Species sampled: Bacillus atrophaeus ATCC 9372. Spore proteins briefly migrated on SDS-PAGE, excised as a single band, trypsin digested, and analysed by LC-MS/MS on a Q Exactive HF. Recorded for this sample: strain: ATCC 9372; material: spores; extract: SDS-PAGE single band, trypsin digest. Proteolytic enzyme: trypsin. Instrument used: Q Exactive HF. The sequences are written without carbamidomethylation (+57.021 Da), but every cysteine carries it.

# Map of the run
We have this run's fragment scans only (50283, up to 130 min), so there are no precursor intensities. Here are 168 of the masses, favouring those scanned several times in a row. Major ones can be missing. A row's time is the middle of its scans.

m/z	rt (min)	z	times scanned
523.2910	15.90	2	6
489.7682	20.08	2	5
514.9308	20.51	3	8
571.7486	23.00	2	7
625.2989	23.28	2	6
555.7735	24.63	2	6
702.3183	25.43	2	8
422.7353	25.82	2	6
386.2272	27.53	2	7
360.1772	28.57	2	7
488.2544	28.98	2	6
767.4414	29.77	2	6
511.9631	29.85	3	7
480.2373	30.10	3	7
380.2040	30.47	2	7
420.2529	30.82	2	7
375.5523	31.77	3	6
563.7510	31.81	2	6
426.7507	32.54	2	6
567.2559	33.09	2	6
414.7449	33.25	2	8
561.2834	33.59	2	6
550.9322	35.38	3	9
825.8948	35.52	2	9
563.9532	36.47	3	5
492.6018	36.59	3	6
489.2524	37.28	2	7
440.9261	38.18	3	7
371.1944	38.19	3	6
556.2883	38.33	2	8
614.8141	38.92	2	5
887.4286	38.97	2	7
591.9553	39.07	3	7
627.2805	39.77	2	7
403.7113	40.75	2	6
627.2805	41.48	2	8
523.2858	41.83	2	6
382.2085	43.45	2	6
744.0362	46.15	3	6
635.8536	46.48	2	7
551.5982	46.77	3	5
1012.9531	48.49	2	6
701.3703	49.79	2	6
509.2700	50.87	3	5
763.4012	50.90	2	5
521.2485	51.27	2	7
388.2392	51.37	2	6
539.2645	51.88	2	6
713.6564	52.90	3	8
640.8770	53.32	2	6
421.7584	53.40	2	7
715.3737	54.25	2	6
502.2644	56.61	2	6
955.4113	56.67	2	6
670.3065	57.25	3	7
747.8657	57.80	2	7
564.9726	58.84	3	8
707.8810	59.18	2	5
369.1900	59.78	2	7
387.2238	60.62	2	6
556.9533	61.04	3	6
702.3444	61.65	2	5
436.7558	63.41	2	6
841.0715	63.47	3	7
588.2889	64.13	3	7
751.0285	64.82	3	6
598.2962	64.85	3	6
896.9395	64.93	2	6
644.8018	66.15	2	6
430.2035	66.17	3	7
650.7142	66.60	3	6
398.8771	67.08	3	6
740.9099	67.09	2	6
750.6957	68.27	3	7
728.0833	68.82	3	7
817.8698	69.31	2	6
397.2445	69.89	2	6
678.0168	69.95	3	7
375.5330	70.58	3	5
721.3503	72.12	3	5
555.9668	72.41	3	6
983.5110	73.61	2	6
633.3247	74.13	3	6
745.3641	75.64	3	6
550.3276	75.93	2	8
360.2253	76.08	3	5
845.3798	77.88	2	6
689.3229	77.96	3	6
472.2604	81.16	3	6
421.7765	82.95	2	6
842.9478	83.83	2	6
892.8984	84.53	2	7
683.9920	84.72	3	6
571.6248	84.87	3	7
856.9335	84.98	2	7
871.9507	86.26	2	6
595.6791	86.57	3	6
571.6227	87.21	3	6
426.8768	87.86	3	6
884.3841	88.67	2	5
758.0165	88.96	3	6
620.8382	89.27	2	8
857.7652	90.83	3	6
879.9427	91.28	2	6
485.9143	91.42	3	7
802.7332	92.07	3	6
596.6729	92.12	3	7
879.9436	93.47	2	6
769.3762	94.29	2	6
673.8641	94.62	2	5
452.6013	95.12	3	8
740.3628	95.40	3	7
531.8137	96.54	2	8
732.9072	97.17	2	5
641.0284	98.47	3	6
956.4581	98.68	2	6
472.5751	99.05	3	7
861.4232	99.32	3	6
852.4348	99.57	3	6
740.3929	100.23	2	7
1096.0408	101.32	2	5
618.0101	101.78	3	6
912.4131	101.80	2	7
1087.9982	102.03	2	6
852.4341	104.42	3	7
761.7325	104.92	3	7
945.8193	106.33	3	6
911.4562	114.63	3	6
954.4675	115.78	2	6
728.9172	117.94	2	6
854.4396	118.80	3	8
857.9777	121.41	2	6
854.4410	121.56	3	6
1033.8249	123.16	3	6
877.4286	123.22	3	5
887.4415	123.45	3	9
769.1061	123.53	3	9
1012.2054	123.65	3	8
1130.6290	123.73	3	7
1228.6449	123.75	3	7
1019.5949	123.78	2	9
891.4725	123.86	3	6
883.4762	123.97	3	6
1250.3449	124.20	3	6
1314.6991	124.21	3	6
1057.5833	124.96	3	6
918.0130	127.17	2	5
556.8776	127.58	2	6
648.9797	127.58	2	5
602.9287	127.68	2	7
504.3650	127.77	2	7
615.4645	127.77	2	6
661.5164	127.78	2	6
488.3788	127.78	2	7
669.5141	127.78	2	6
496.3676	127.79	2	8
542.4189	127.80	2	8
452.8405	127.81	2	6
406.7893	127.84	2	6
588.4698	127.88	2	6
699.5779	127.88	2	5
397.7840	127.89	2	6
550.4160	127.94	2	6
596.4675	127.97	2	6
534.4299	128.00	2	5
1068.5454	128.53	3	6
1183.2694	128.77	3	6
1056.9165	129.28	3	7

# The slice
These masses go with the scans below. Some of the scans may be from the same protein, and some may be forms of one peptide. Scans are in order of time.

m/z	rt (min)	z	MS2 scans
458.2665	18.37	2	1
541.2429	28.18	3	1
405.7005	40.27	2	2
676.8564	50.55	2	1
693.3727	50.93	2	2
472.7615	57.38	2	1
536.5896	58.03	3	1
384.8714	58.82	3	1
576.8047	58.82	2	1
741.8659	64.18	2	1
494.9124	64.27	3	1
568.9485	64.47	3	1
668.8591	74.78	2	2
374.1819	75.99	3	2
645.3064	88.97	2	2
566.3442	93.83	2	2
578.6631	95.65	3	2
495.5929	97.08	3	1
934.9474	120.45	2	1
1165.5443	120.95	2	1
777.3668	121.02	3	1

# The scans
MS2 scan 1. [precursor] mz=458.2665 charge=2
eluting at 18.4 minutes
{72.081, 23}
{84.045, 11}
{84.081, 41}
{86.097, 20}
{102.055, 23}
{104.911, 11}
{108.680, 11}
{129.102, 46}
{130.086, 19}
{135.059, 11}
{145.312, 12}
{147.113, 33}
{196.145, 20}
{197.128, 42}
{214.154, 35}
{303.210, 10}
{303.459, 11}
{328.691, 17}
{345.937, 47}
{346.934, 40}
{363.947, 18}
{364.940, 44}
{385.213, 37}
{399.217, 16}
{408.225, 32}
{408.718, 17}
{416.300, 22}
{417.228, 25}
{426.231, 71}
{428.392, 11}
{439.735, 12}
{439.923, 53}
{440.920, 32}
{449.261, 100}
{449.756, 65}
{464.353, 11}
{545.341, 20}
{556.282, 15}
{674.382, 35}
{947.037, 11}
Top candidate: QIEEIRK
How sure: 0.90
Close rivals: none
Assigned peaks: 147.113 = y_1; 303.210 = y_2; 416.300 = y_3; 545.341 = y_4; 674.382 = y_5; 385.213 = b_6^2; 129.102 = y_1-H2O; 130.086 = y_1-NH3; 328.691 = y_5-H2O^2; 214.154 = a_2; 449.261 = precursor-H2O^2; 449.756 = precursor-NH3^2; 84.045 = Imm-E-H2O; 84.081 = Imm-K-NH3; 86.097 = Imm-L/I; 102.055 = Imm-E

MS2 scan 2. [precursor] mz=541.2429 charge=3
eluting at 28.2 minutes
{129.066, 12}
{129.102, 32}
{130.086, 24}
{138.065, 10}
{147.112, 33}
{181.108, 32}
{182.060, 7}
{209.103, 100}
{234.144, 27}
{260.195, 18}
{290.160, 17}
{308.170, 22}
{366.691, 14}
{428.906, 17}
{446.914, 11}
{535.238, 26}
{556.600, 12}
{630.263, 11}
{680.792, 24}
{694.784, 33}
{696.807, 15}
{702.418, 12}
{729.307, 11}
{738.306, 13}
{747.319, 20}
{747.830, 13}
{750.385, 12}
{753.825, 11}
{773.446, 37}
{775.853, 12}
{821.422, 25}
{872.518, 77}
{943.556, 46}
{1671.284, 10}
Top candidate: ASVQNMSEWPEESK
How sure: 0.60
Close rivals: something else, 0.40
Protein: Nuclease/nucleotidase/phosphoesterase (BATR1942_14010, A0ABM5M0M4), if the peptide is right
Assigned peaks: 147.112 = y_1; 234.144 = y_2; 775.853 = y_13^2; 129.102 = y_1-H2O; 130.086 = y_1-NH3; 535.238 = precursor-H2O^3
Probable co-eluting peptide: HAVAVNSAALK [z=2] - 209.103 = b_2; 260.195 = y_2; 308.170 = b_3; 702.418 = y_7; 750.385 = b_8; 773.446 = y_8; 821.422 = b_9; 872.518 = y_9; 943.556 = y_10

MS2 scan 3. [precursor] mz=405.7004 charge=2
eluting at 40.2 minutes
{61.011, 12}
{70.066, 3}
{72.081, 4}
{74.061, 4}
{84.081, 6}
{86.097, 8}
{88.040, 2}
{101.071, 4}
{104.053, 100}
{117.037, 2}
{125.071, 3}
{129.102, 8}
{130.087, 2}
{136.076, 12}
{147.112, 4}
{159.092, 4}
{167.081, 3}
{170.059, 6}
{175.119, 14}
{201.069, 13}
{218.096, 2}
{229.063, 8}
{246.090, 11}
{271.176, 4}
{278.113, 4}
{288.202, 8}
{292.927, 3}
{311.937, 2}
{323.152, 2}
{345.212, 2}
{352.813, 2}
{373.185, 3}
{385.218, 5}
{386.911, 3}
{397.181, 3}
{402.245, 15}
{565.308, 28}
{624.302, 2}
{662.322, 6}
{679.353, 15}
Top candidate: unassigned

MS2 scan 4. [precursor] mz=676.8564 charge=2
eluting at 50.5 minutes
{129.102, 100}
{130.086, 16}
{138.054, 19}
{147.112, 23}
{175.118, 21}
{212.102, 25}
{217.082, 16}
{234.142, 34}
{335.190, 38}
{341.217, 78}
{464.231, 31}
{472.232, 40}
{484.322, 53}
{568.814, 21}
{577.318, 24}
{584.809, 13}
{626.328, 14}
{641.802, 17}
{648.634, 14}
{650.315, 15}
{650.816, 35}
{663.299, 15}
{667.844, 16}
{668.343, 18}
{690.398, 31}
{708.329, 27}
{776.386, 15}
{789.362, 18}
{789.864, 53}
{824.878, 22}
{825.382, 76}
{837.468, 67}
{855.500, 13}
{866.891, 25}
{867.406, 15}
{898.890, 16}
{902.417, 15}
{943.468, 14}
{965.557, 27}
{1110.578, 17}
Top candidate: TDGNKFLIETSK
How sure: 0.99
Close rivals: none
Protein: FAD-dependent disulfide oxidoreductase (BATR1942_09355, A0ABN3ZC93)
Assigned peaks: 147.112 = y_1; 234.142 = y_2; 335.190 = y_3; 464.231 = y_4; 577.318 = y_5; 690.398 = y_6; 837.468 = y_7; 965.557 = y_8; 568.814 = y_10^2; 626.328 = y_11^2; 217.082 = b_2; 663.299 = b_6; 776.386 = b_7; 129.102 = y_1-H2O; 130.086 = y_1-NH3; 667.844 = precursor-H2O^2; 668.343 = precursor-NH3^2

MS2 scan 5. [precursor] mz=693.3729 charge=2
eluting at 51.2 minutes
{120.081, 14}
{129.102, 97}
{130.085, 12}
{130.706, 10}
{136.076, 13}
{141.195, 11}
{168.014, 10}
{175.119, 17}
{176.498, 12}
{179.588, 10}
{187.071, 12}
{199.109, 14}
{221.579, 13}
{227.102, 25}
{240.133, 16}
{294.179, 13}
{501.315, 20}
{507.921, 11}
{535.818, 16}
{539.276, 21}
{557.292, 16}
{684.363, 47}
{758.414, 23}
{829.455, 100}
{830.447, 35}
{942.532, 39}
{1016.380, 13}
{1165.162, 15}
Top candidate: EGEKIAQEVINR
How sure: 0.99
Close rivals: none
Protein: Lipoprotein (BATR1942_00845, A0ABM5LTH2)
Assigned peaks: 175.119 = y_1; 501.315 = y_4; 758.414 = y_6; 829.455 = y_7; 942.532 = y_8; 535.818 = y_9^2; 187.071 = b_2; 557.292 = b_5; 539.276 = b_5-H2O; 684.363 = precursor-H2O^2

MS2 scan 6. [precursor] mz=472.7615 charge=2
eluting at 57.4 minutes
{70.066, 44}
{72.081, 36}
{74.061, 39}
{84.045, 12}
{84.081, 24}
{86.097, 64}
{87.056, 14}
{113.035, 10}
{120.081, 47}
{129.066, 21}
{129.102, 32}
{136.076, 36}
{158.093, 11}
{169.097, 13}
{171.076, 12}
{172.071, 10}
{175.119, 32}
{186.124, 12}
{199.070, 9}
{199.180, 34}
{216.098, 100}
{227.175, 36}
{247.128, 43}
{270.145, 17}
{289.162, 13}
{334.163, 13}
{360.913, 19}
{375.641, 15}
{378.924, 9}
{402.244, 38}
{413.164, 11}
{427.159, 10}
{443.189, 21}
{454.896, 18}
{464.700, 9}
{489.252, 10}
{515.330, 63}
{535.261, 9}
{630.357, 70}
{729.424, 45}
Top candidate: TNVDLLNR
How sure: 0.99
Close rivals: none
Protein: Nuclease/nucleotidase/phosphoesterase (BATR1942_14010, A0ABM5M0M4)
Assigned peaks: 175.119 = y_1; 289.162 = y_2; 402.244 = y_3; 515.330 = y_4; 630.357 = y_5; 729.424 = y_6; 216.098 = b_2; 158.093 = y_1-NH3; 199.070 = b_2-NH3; 413.164 = b_4-NH3; 74.061 = a_1; 199.180 = int. LL-CO; 227.175 = int. LL; 72.081 = Imm-V; 86.097 = Imm-L/I; 87.056 = Imm-N

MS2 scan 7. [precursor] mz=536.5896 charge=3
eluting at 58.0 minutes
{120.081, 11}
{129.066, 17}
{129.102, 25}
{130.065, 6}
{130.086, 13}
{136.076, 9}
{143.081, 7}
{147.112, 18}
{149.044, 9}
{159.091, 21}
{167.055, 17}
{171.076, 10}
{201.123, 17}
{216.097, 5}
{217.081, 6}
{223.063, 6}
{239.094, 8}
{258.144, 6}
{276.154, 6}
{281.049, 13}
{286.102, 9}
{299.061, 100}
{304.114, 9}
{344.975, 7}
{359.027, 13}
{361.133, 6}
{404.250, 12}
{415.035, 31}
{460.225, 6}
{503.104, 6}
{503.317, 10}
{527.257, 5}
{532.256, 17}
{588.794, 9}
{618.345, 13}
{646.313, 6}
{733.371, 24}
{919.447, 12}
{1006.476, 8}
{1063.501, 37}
Top candidate: AGSTDIGSWDDVKEK
How sure: 0.99
Close rivals: none
Protein: Lipoprotein (BATR1942_00845, A0ABM5LTH2)
Assigned peaks: 147.112 = y_1; 276.154 = y_2; 404.250 = y_3; 503.317 = y_4; 618.345 = y_5; 733.371 = y_6; 919.447 = y_7; 460.225 = y_7^2; 1006.476 = y_8; 1063.501 = y_9; 532.256 = y_9^2; 588.794 = y_10^2; 646.313 = y_11^2; 129.066 = b_2; 216.097 = b_3; 129.102 = y_1-H2O; 130.086 = y_1-NH3; 258.144 = y_2-H2O; 217.081 = int. TD; 286.102 = int. STD-H2O; 304.114 = int. STD; 361.133 = int. GSTD; 159.091 = Imm-W

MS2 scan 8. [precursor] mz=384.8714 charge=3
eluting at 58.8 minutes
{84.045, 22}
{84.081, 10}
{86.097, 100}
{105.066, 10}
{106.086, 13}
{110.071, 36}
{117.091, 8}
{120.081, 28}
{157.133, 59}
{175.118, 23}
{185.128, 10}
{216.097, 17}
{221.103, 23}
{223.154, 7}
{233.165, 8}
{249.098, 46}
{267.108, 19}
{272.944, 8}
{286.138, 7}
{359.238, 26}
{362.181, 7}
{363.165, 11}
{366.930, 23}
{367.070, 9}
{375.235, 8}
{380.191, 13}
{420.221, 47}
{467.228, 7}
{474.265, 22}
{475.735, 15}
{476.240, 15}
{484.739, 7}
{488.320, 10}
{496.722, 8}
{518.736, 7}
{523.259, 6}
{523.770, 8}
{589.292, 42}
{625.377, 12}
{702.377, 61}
Top candidate: ALEHLDDALR
How sure: 0.99
Close rivals: none
Protein: Response regulator aspartate phosphatase (BATR1942_16300, A0ABM5M287)
Assigned peaks: 175.118 = y_1; 359.238 = y_3; 474.265 = y_4; 589.292 = y_5; 702.377 = y_6; 420.221 = y_7^2; 484.739 = y_8^2; 185.128 = b_2; 475.735 = y_8-H2O^2; 157.133 = a_2; 249.098 = int. EH-H2O; 267.108 = int. EH; 362.181 = int. LEH-H2O; 380.191 = int. LEH; 84.045 = Imm-E-H2O; 86.097 = Imm-L/I; 110.071 = Imm-H; 476.240 = y_8-H2O^2+i

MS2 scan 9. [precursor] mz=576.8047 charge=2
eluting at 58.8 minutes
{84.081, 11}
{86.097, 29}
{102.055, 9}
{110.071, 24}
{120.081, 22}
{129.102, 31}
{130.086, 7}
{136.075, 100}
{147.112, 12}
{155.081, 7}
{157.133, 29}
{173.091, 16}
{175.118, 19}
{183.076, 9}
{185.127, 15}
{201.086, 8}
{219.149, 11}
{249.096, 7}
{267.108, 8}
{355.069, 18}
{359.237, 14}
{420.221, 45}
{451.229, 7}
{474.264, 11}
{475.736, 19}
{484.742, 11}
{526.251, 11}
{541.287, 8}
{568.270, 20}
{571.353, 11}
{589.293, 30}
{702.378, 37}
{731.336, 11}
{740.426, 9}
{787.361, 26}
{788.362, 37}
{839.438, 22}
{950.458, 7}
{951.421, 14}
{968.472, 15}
The same neutral mass as scan 8, at another charge and at about the same time. Recurring here: scan 8's b_2, y_1, y_3, y_4, y_5, y_6, y_7^2 and y_8^2.
Top candidate: ALEHLDDALR
How sure: 0.99
Close rivals: none
Protein: Response regulator aspartate phosphatase (BATR1942_16300, A0ABM5M287)
Assigned peaks: 175.118 = y_1; 359.237 = y_3; 474.264 = y_4; 589.293 = y_5; 702.378 = y_6; 839.438 = y_7; 420.221 = y_7^2; 968.472 = y_8; 484.742 = y_8^2; 541.287 = y_9^2; 185.127 = b_2; 451.229 = b_4; 950.458 = y_8-H2O; 475.736 = y_8-H2O^2; 157.133 = a_2; 249.096 = int. EH-H2O; 267.108 = int. EH; 86.097 = Imm-L/I; 102.055 = Imm-E; 110.071 = Imm-H

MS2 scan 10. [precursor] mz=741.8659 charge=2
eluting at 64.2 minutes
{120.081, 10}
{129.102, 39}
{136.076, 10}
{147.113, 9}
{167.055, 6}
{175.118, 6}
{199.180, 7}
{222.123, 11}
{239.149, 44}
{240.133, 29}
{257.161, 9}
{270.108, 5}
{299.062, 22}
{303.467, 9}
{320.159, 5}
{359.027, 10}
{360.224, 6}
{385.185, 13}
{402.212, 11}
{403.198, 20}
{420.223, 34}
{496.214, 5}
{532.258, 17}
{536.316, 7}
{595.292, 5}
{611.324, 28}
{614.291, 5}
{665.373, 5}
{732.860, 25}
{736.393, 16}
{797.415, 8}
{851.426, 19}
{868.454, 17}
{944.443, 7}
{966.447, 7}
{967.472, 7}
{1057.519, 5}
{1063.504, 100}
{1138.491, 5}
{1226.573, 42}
Top candidate: QKYPDDAELFTR
How sure: 0.99
Close rivals: none
Protein: Lipoprotein (BATR1942_00845, A0ABM5LTH2)
Assigned peaks: 175.118 = y_1; 536.316 = y_4; 665.373 = y_5; 736.393 = y_6; 851.426 = y_7; 966.447 = y_8; 1063.504 = y_9; 532.258 = y_9^2; 1226.573 = y_10; 257.161 = b_2; 420.223 = b_3; 239.149 = b_2-H2O; 240.133 = b_2-NH3; 402.212 = b_3-H2O; 403.198 = b_3-NH3; 614.291 = b_5-H2O; 595.292 = b_10-H2O^2; 732.860 = precursor-H2O^2; 120.081 = Imm-F; 136.076 = Imm-Y

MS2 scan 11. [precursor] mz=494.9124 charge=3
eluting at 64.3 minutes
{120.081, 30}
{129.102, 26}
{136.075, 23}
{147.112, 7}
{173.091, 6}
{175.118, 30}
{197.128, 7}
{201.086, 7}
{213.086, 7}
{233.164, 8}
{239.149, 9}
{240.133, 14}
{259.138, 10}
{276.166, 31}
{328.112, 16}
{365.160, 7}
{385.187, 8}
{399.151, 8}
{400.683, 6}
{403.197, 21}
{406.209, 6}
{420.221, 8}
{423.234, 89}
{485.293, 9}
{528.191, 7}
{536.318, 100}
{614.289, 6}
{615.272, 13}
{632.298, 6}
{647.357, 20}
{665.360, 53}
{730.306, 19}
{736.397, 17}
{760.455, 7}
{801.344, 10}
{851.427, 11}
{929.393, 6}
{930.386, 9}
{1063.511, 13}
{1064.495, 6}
Same neutral mass as scan 10, at another charge and at about the same time. Shared peaks include scan 10's b_3, y_1, y_4, y_5, y_6, y_7 and y_9.
Top candidate: QKYPDDAELFTR
How sure: 0.99
Close rivals: none
Protein: Lipoprotein (BATR1942_00845, A0ABM5LTH2)
Assigned peaks: 175.118 = y_1; 276.166 = y_2; 423.234 = y_3; 536.318 = y_4; 665.360 = y_5; 736.397 = y_6; 851.427 = y_7; 1063.511 = y_9; 420.221 = b_3; 259.138 = b_4^2; 632.298 = b_5; 406.209 = y_3-NH3; 239.149 = b_2-H2O; 240.133 = b_2-NH3; 120.081 = b_2-H2O^2; 403.197 = b_3-NH3; 614.289 = b_5-H2O; 615.272 = b_5-NH3; 730.306 = b_6-NH3; 365.160 = b_6-H2O^2; 801.344 = b_7-NH3; 400.683 = b_7-H2O^2; 929.393 = b_8-H2O; 930.386 = b_8-NH3; 173.091 = int. AE-CO; 201.086 = int. AE; 213.086 = int. PD; 328.112 = int. PDD; 399.151 = int. PDDA; 528.191 = int. PDDAE; 136.075 = Imm-Y

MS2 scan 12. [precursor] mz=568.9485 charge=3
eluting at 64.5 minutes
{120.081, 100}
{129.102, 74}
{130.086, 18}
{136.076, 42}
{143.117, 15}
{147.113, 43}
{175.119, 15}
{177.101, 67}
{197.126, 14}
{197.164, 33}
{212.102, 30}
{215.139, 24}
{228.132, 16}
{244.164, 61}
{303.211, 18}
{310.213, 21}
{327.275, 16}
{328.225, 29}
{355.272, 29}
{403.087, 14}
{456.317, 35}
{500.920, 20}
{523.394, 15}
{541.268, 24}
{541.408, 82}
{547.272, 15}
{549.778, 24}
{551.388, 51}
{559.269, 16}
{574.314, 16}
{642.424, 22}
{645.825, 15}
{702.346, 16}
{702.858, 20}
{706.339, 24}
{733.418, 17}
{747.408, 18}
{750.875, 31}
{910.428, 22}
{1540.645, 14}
Top candidate: GFPNLNNNKFEGEPK
How sure: 0.90
Close rivals: none
Protein: Small, acid-soluble spore protein K (sspK, A0ABN3ZB11)
Assigned peaks: 147.113 = y_1; 244.164 = y_2; 559.269 = y_5; 706.339 = y_6; 702.346 = y_12^2; 750.875 = y_13^2; 500.920 = y_13^3; 129.102 = y_1-H2O; 130.086 = y_1-NH3; 177.101 = a_2; 120.081 = Imm-F

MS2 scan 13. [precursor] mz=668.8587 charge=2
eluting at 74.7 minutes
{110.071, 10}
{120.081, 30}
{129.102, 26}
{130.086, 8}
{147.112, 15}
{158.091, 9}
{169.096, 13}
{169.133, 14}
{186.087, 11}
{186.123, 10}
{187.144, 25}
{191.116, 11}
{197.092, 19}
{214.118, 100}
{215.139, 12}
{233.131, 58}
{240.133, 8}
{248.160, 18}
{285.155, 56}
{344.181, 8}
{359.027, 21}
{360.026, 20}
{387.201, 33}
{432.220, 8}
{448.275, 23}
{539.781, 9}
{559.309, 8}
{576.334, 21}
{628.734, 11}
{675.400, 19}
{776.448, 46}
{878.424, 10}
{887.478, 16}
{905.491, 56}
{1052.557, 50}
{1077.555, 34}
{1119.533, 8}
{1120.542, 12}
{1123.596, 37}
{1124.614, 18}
Top candidate: VNAFETVQTVTK
How sure: 0.99
Close rivals: none
Protein: FAD-dependent disulfide oxidoreductase (BATR1942_09355, A0ABN3ZC93)
Assigned peaks: 147.112 = y_1; 248.160 = y_2; 448.275 = y_4; 576.334 = y_5; 675.400 = y_6; 776.448 = y_7; 905.491 = y_8; 1052.557 = y_9; 1123.596 = y_10; 214.118 = b_2; 285.155 = b_3; 432.220 = b_4; 129.102 = y_1-H2O; 130.086 = y_1-NH3; 559.309 = y_5-NH3; 887.478 = y_8-H2O; 197.092 = b_2-NH3; 186.123 = a_2; 158.091 = int. NA-CO; 186.087 = int. NA; 120.081 = Imm-F

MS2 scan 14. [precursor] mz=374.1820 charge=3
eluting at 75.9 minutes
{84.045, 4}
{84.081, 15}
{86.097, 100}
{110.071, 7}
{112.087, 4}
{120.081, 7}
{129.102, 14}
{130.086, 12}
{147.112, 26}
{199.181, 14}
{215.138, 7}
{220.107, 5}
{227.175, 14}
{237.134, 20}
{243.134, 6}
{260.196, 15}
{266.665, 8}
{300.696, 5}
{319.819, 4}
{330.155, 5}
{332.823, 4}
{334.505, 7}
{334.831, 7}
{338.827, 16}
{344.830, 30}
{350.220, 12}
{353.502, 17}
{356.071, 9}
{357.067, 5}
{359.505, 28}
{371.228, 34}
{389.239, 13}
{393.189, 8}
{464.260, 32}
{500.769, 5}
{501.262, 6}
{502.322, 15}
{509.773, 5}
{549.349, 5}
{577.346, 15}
Top candidate: unidentified

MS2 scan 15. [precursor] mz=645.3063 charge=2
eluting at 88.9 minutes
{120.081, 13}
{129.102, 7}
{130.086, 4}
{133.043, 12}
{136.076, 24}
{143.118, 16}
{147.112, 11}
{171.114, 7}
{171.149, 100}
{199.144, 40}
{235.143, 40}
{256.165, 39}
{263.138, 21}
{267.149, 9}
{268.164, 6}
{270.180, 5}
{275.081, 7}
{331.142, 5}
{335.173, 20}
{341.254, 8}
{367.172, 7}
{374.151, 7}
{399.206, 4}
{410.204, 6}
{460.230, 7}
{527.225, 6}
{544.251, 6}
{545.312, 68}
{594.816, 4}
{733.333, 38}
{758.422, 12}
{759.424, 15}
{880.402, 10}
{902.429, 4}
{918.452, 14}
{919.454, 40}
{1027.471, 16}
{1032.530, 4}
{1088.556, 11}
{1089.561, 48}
Top candidate: YVFFPADDSTK
How sure: 0.90
Close rivals: none
Protein: Lipoprotein (BATR1942_00845, A0ABM5LTH2)
Assigned peaks: 147.112 = y_1; 733.333 = y_7; 367.172 = y_7^2; 880.402 = y_8; 1027.471 = y_9; 263.138 = b_2; 410.204 = b_3; 129.102 = y_1-H2O; 130.086 = y_1-NH3; 235.143 = a_2; 120.081 = Imm-F; 136.076 = Imm-Y
Probable co-eluting peptide: VVGLCNVPIGMK [z=2] - 199.144 = b_2; 256.165 = b_3; 335.173 = y_3; 545.312 = y_5; 758.422 = y_7; 918.452 = y_8; 1088.556 = y_10

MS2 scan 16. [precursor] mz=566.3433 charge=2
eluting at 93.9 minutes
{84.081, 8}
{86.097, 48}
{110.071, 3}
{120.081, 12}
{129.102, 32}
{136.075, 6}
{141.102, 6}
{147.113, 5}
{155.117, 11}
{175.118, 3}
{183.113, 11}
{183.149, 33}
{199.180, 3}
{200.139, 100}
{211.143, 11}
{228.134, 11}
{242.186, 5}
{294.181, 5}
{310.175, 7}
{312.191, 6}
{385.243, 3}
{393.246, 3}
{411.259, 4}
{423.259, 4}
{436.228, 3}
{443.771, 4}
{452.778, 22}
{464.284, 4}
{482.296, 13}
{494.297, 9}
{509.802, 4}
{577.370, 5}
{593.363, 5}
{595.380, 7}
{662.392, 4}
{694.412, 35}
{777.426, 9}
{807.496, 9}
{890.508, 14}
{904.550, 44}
Top candidate: NIPITVALYK
How sure: 0.99
Close rivals: none
Protein: Lipoprotein (BATR1942_00845, A0ABM5LTH2)
Assigned peaks: 147.113 = y_1; 310.175 = y_2; 423.259 = y_3; 494.297 = y_4; 593.363 = y_5; 694.412 = y_6; 807.496 = y_7; 904.550 = y_8; 452.778 = y_8^2; 228.134 = b_2; 129.102 = y_1-H2O; 443.771 = y_8-H2O^2; 200.139 = a_2; 183.149 = int. IP-CO; 211.143 = int. IP; 294.181 = int. PIT-H2O; 312.191 = int. PIT; 385.243 = int. ITVA; 411.259 = int. PITV; 482.296 = int. PITVA; 595.380 = int. PITVAL; 84.081 = Imm-K-NH3; 86.097 = Imm-L/I; 136.075 = Imm-Y

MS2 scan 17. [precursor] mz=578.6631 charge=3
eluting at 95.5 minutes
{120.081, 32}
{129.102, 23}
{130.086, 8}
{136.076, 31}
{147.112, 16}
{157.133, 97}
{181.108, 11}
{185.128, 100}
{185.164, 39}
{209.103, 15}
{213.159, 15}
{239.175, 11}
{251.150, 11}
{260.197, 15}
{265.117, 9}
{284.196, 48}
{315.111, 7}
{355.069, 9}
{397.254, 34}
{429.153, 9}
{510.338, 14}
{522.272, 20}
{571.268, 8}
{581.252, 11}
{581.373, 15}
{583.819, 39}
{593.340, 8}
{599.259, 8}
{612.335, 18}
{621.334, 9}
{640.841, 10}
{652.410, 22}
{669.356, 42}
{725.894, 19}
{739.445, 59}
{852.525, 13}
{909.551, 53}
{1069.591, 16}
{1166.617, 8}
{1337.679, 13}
Top candidate: AIVIGGGPCGLSAAIHLK
How sure: 0.99
Close rivals: none
Protein: FAD-dependent disulfide oxidoreductase (BATR1942_09355, A0ABN3ZC93)
Assigned peaks: 147.112 = y_1; 260.197 = y_2; 397.254 = y_3; 510.338 = y_4; 581.373 = y_5; 652.410 = y_6; 739.445 = y_7; 852.525 = y_8; 909.551 = y_9; 1069.591 = y_10; 1166.617 = y_11; 583.819 = y_11^2; 612.335 = y_12^2; 640.841 = y_13^2; 1337.679 = y_14; 669.356 = y_14^2; 725.894 = y_15^2; 185.128 = b_2; 284.196 = b_3; 129.102 = y_1-H2O; 130.086 = y_1-NH3; 157.133 = a_2; 185.164 = int. IV-CO; 213.159 = int. IV; 251.150 = int. IH; 315.111 = int. GPC

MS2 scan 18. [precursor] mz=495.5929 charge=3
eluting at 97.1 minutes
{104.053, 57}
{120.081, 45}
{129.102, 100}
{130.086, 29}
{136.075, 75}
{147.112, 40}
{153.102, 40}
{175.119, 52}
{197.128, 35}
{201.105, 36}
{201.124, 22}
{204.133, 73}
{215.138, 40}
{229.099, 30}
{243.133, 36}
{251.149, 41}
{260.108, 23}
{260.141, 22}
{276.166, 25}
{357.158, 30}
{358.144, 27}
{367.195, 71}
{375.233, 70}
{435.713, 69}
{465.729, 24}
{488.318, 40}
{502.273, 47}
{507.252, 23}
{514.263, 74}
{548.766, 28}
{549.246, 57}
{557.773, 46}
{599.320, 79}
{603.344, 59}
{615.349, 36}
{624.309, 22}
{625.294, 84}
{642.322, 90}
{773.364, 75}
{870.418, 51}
Top candidate: MKIEIPMQFYGK
How sure: 0.99
Close rivals: none
Protein: Lipoprotein (BATR1942_00845, A0ABM5LTH2)
Assigned peaks: 147.112 = y_1; 204.133 = y_2; 367.195 = y_3; 514.263 = y_4; 642.322 = y_5; 773.364 = y_6; 870.418 = y_7; 435.713 = y_7^2; 260.141 = b_2; 502.273 = b_4; 615.349 = b_5; 129.102 = y_1-H2O; 130.086 = y_1-NH3; 625.294 = y_5-NH3; 201.105 = int. PM-CO; 215.138 = int. IE-CO; 229.099 = int. PM; 243.133 = int. IE; 260.108 = int. MQ; 357.158 = int. PMQ; 104.053 = Imm-M; 120.081 = Imm-F; 136.075 = Imm-Y

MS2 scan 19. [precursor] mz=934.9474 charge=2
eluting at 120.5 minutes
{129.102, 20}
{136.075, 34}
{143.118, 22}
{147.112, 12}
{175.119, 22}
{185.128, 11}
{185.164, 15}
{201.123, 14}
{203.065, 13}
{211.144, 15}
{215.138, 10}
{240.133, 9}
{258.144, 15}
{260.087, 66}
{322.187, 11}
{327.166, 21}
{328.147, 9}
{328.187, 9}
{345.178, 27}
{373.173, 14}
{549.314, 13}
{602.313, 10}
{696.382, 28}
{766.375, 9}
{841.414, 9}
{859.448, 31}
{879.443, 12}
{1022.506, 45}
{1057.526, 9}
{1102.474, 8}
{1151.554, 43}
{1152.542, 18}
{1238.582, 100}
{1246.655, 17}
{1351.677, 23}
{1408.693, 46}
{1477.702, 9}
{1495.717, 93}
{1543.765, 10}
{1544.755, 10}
Top candidate: SDGISGLSEYYFNLFR isolated at M+1
How sure: 0.99
Close rivals: none
Protein: Response regulator aspartate phosphatase (BATR1942_16300, A0ABM5M287)
Assigned peaks: 175.119 = y_1; 322.187 = y_2; 549.314 = y_4; 696.382 = y_5; 859.448 = y_6; 1022.506 = y_7; 1151.554 = y_8; 1238.582 = y_9; 1351.677 = y_10; 1408.693 = y_11; 1495.717 = y_12; 203.065 = b_2; 260.087 = b_3; 373.173 = b_4; 1477.702 = y_12-H2O; 345.178 = a_4; 201.123 = int. IS; 240.133 = int. GIS-H2O; 258.144 = int. GIS; 136.075 = Imm-Y

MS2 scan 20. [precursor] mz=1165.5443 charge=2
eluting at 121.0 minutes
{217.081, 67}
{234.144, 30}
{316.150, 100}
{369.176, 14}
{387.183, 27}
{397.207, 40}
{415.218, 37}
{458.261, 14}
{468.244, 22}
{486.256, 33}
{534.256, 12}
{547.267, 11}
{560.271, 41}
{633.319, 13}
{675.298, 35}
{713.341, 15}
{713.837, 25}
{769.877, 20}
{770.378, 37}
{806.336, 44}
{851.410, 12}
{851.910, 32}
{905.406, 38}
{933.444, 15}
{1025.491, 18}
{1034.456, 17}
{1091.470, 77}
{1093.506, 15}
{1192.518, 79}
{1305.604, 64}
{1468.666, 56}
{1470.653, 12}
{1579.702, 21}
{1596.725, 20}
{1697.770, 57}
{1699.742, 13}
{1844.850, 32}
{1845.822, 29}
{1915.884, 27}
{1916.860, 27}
Top candidate: SEVVAFTQYLTGEVMDYYSK
How sure: 0.99
Close rivals: none
Protein: Lipoprotein (BATR1942_00845, A0ABM5LTH2)
Assigned peaks: 234.144 = y_2; 397.207 = y_3; 560.271 = y_4; 675.298 = y_5; 806.336 = y_6; 905.406 = y_7; 1034.456 = y_8; 1091.470 = y_9; 1192.518 = y_10; 1305.604 = y_11; 1468.666 = y_12; 1596.725 = y_13; 1697.770 = y_14; 1844.850 = y_15; 1915.884 = y_16; 217.081 = b_2; 316.150 = b_3; 415.218 = b_4; 486.256 = b_5; 633.319 = b_6; 1025.491 = b_9; 1579.702 = y_13-NH3; 468.244 = b_5-H2O; 1916.860 = b_17-NH3; 458.261 = a_5

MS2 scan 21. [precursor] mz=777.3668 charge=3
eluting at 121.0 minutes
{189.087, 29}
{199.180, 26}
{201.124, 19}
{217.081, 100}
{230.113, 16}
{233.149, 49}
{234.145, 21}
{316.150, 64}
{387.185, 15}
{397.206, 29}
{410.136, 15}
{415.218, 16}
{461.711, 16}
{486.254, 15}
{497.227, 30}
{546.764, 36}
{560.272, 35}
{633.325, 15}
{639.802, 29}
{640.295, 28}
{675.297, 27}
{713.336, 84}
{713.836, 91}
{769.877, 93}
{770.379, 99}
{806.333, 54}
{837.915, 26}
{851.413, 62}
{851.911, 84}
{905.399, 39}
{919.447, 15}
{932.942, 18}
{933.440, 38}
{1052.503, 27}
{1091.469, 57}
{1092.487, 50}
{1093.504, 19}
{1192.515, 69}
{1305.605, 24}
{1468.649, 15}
Same neutral mass as scan 20, in a different charge state and at about the same time. Recurring here: scan 20's y_4, y_5, y_6, y_7, y_9, y_10, y_11 and y_12.
Top candidate: SEVVAFTQYLTGEVMDYYSK
How sure: 0.99
Close rivals: none
Protein: Lipoprotein (BATR1942_00845, A0ABM5LTH2)
Assigned peaks: 234.145 = y_2; 397.206 = y_3; 560.272 = y_4; 675.297 = y_5; 806.333 = y_6; 905.399 = y_7; 1091.469 = y_9; 1192.515 = y_10; 1305.605 = y_11; 1468.649 = y_12; 217.081 = b_2; 316.150 = b_3; 415.218 = b_4; 486.254 = b_5; 633.325 = b_6; 189.087 = a_2; 387.185 = int. TGEV; 410.136 = int. MDY

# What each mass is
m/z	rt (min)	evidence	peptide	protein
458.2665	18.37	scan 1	QIEEIRK	-
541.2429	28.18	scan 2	ASVQNMSEWPEESK (uncertain)	Nuclease/nucleotidase/phosphoesterase (A0ABM5M0M4), if the peptide is right
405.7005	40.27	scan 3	unassigned	-
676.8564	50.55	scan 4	TDGNKFLIETSK	FAD-dependent disulfide oxidoreductase (A0ABN3ZC93)
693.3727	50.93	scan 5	EGEKIAQEVINR	Lipoprotein (A0ABM5LTH2)
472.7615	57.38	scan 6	TNVDLLNR	Nuclease/nucleotidase/phosphoesterase (A0ABM5M0M4)
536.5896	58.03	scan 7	AGSTDIGSWDDVKEK	Lipoprotein (A0ABM5LTH2)
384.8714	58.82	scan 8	ALEHLDDALR	Response regulator aspartate phosphatase (A0ABM5M287)
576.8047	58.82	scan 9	ALEHLDDALR	Response regulator aspartate phosphatase (A0ABM5M287)
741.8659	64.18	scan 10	QKYPDDAELFTR	Lipoprotein (A0ABM5LTH2)
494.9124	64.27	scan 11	QKYPDDAELFTR	Lipoprotein (A0ABM5LTH2)
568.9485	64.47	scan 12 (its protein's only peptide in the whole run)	GFPNLNNNKFEGEPK	sspK (rests on one peptide)
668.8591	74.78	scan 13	VNAFETVQTVTK	FAD-dependent disulfide oxidoreductase (A0ABN3ZC93)
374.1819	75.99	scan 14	unassigned	-
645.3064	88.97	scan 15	YVFFPADDSTK	Lipoprotein (A0ABM5LTH2)
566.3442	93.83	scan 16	NIPITVALYK	Lipoprotein (A0ABM5LTH2)
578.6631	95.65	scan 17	AIVIGGGPCGLSAAIHLK	FAD-dependent disulfide oxidoreductase (A0ABN3ZC93)
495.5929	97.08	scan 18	MKIEIPMQFYGK	Lipoprotein (A0ABM5LTH2)
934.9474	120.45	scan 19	SDGISGLSEYYFNLFR isolated at M+1	Response regulator aspartate phosphatase (A0ABM5M287)
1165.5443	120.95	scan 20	SEVVAFTQYLTGEVMDYYSK	Lipoprotein (A0ABM5LTH2)
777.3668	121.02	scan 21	SEVVAFTQYLTGEVMDYYSK	Lipoprotein (A0ABM5LTH2)

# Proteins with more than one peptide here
- Scans 4, 13 and 17: 3 peptides of FAD-dependent disulfide oxidoreductase (BATR1942_09355, A0ABN3ZC93). These scans cover residues 6-23 and 91-114 of its 324 residues.
- Scans 5, 7, 10, 11, 15, 16, 18, 20 and 21: 7 peptides of Lipoprotein (BATR1942_00845, A0ABM5LTH2). These scans cover residues 217-228, 237-246, 266-303 and 332-363 of its 397 residues.
- Scans 8, 9 and 19: 2 peptides of Response regulator aspartate phosphatase (BATR1942_16300, A0ABM5M287). These scans cover residues 91-106 and 200-209 of its 377 residues.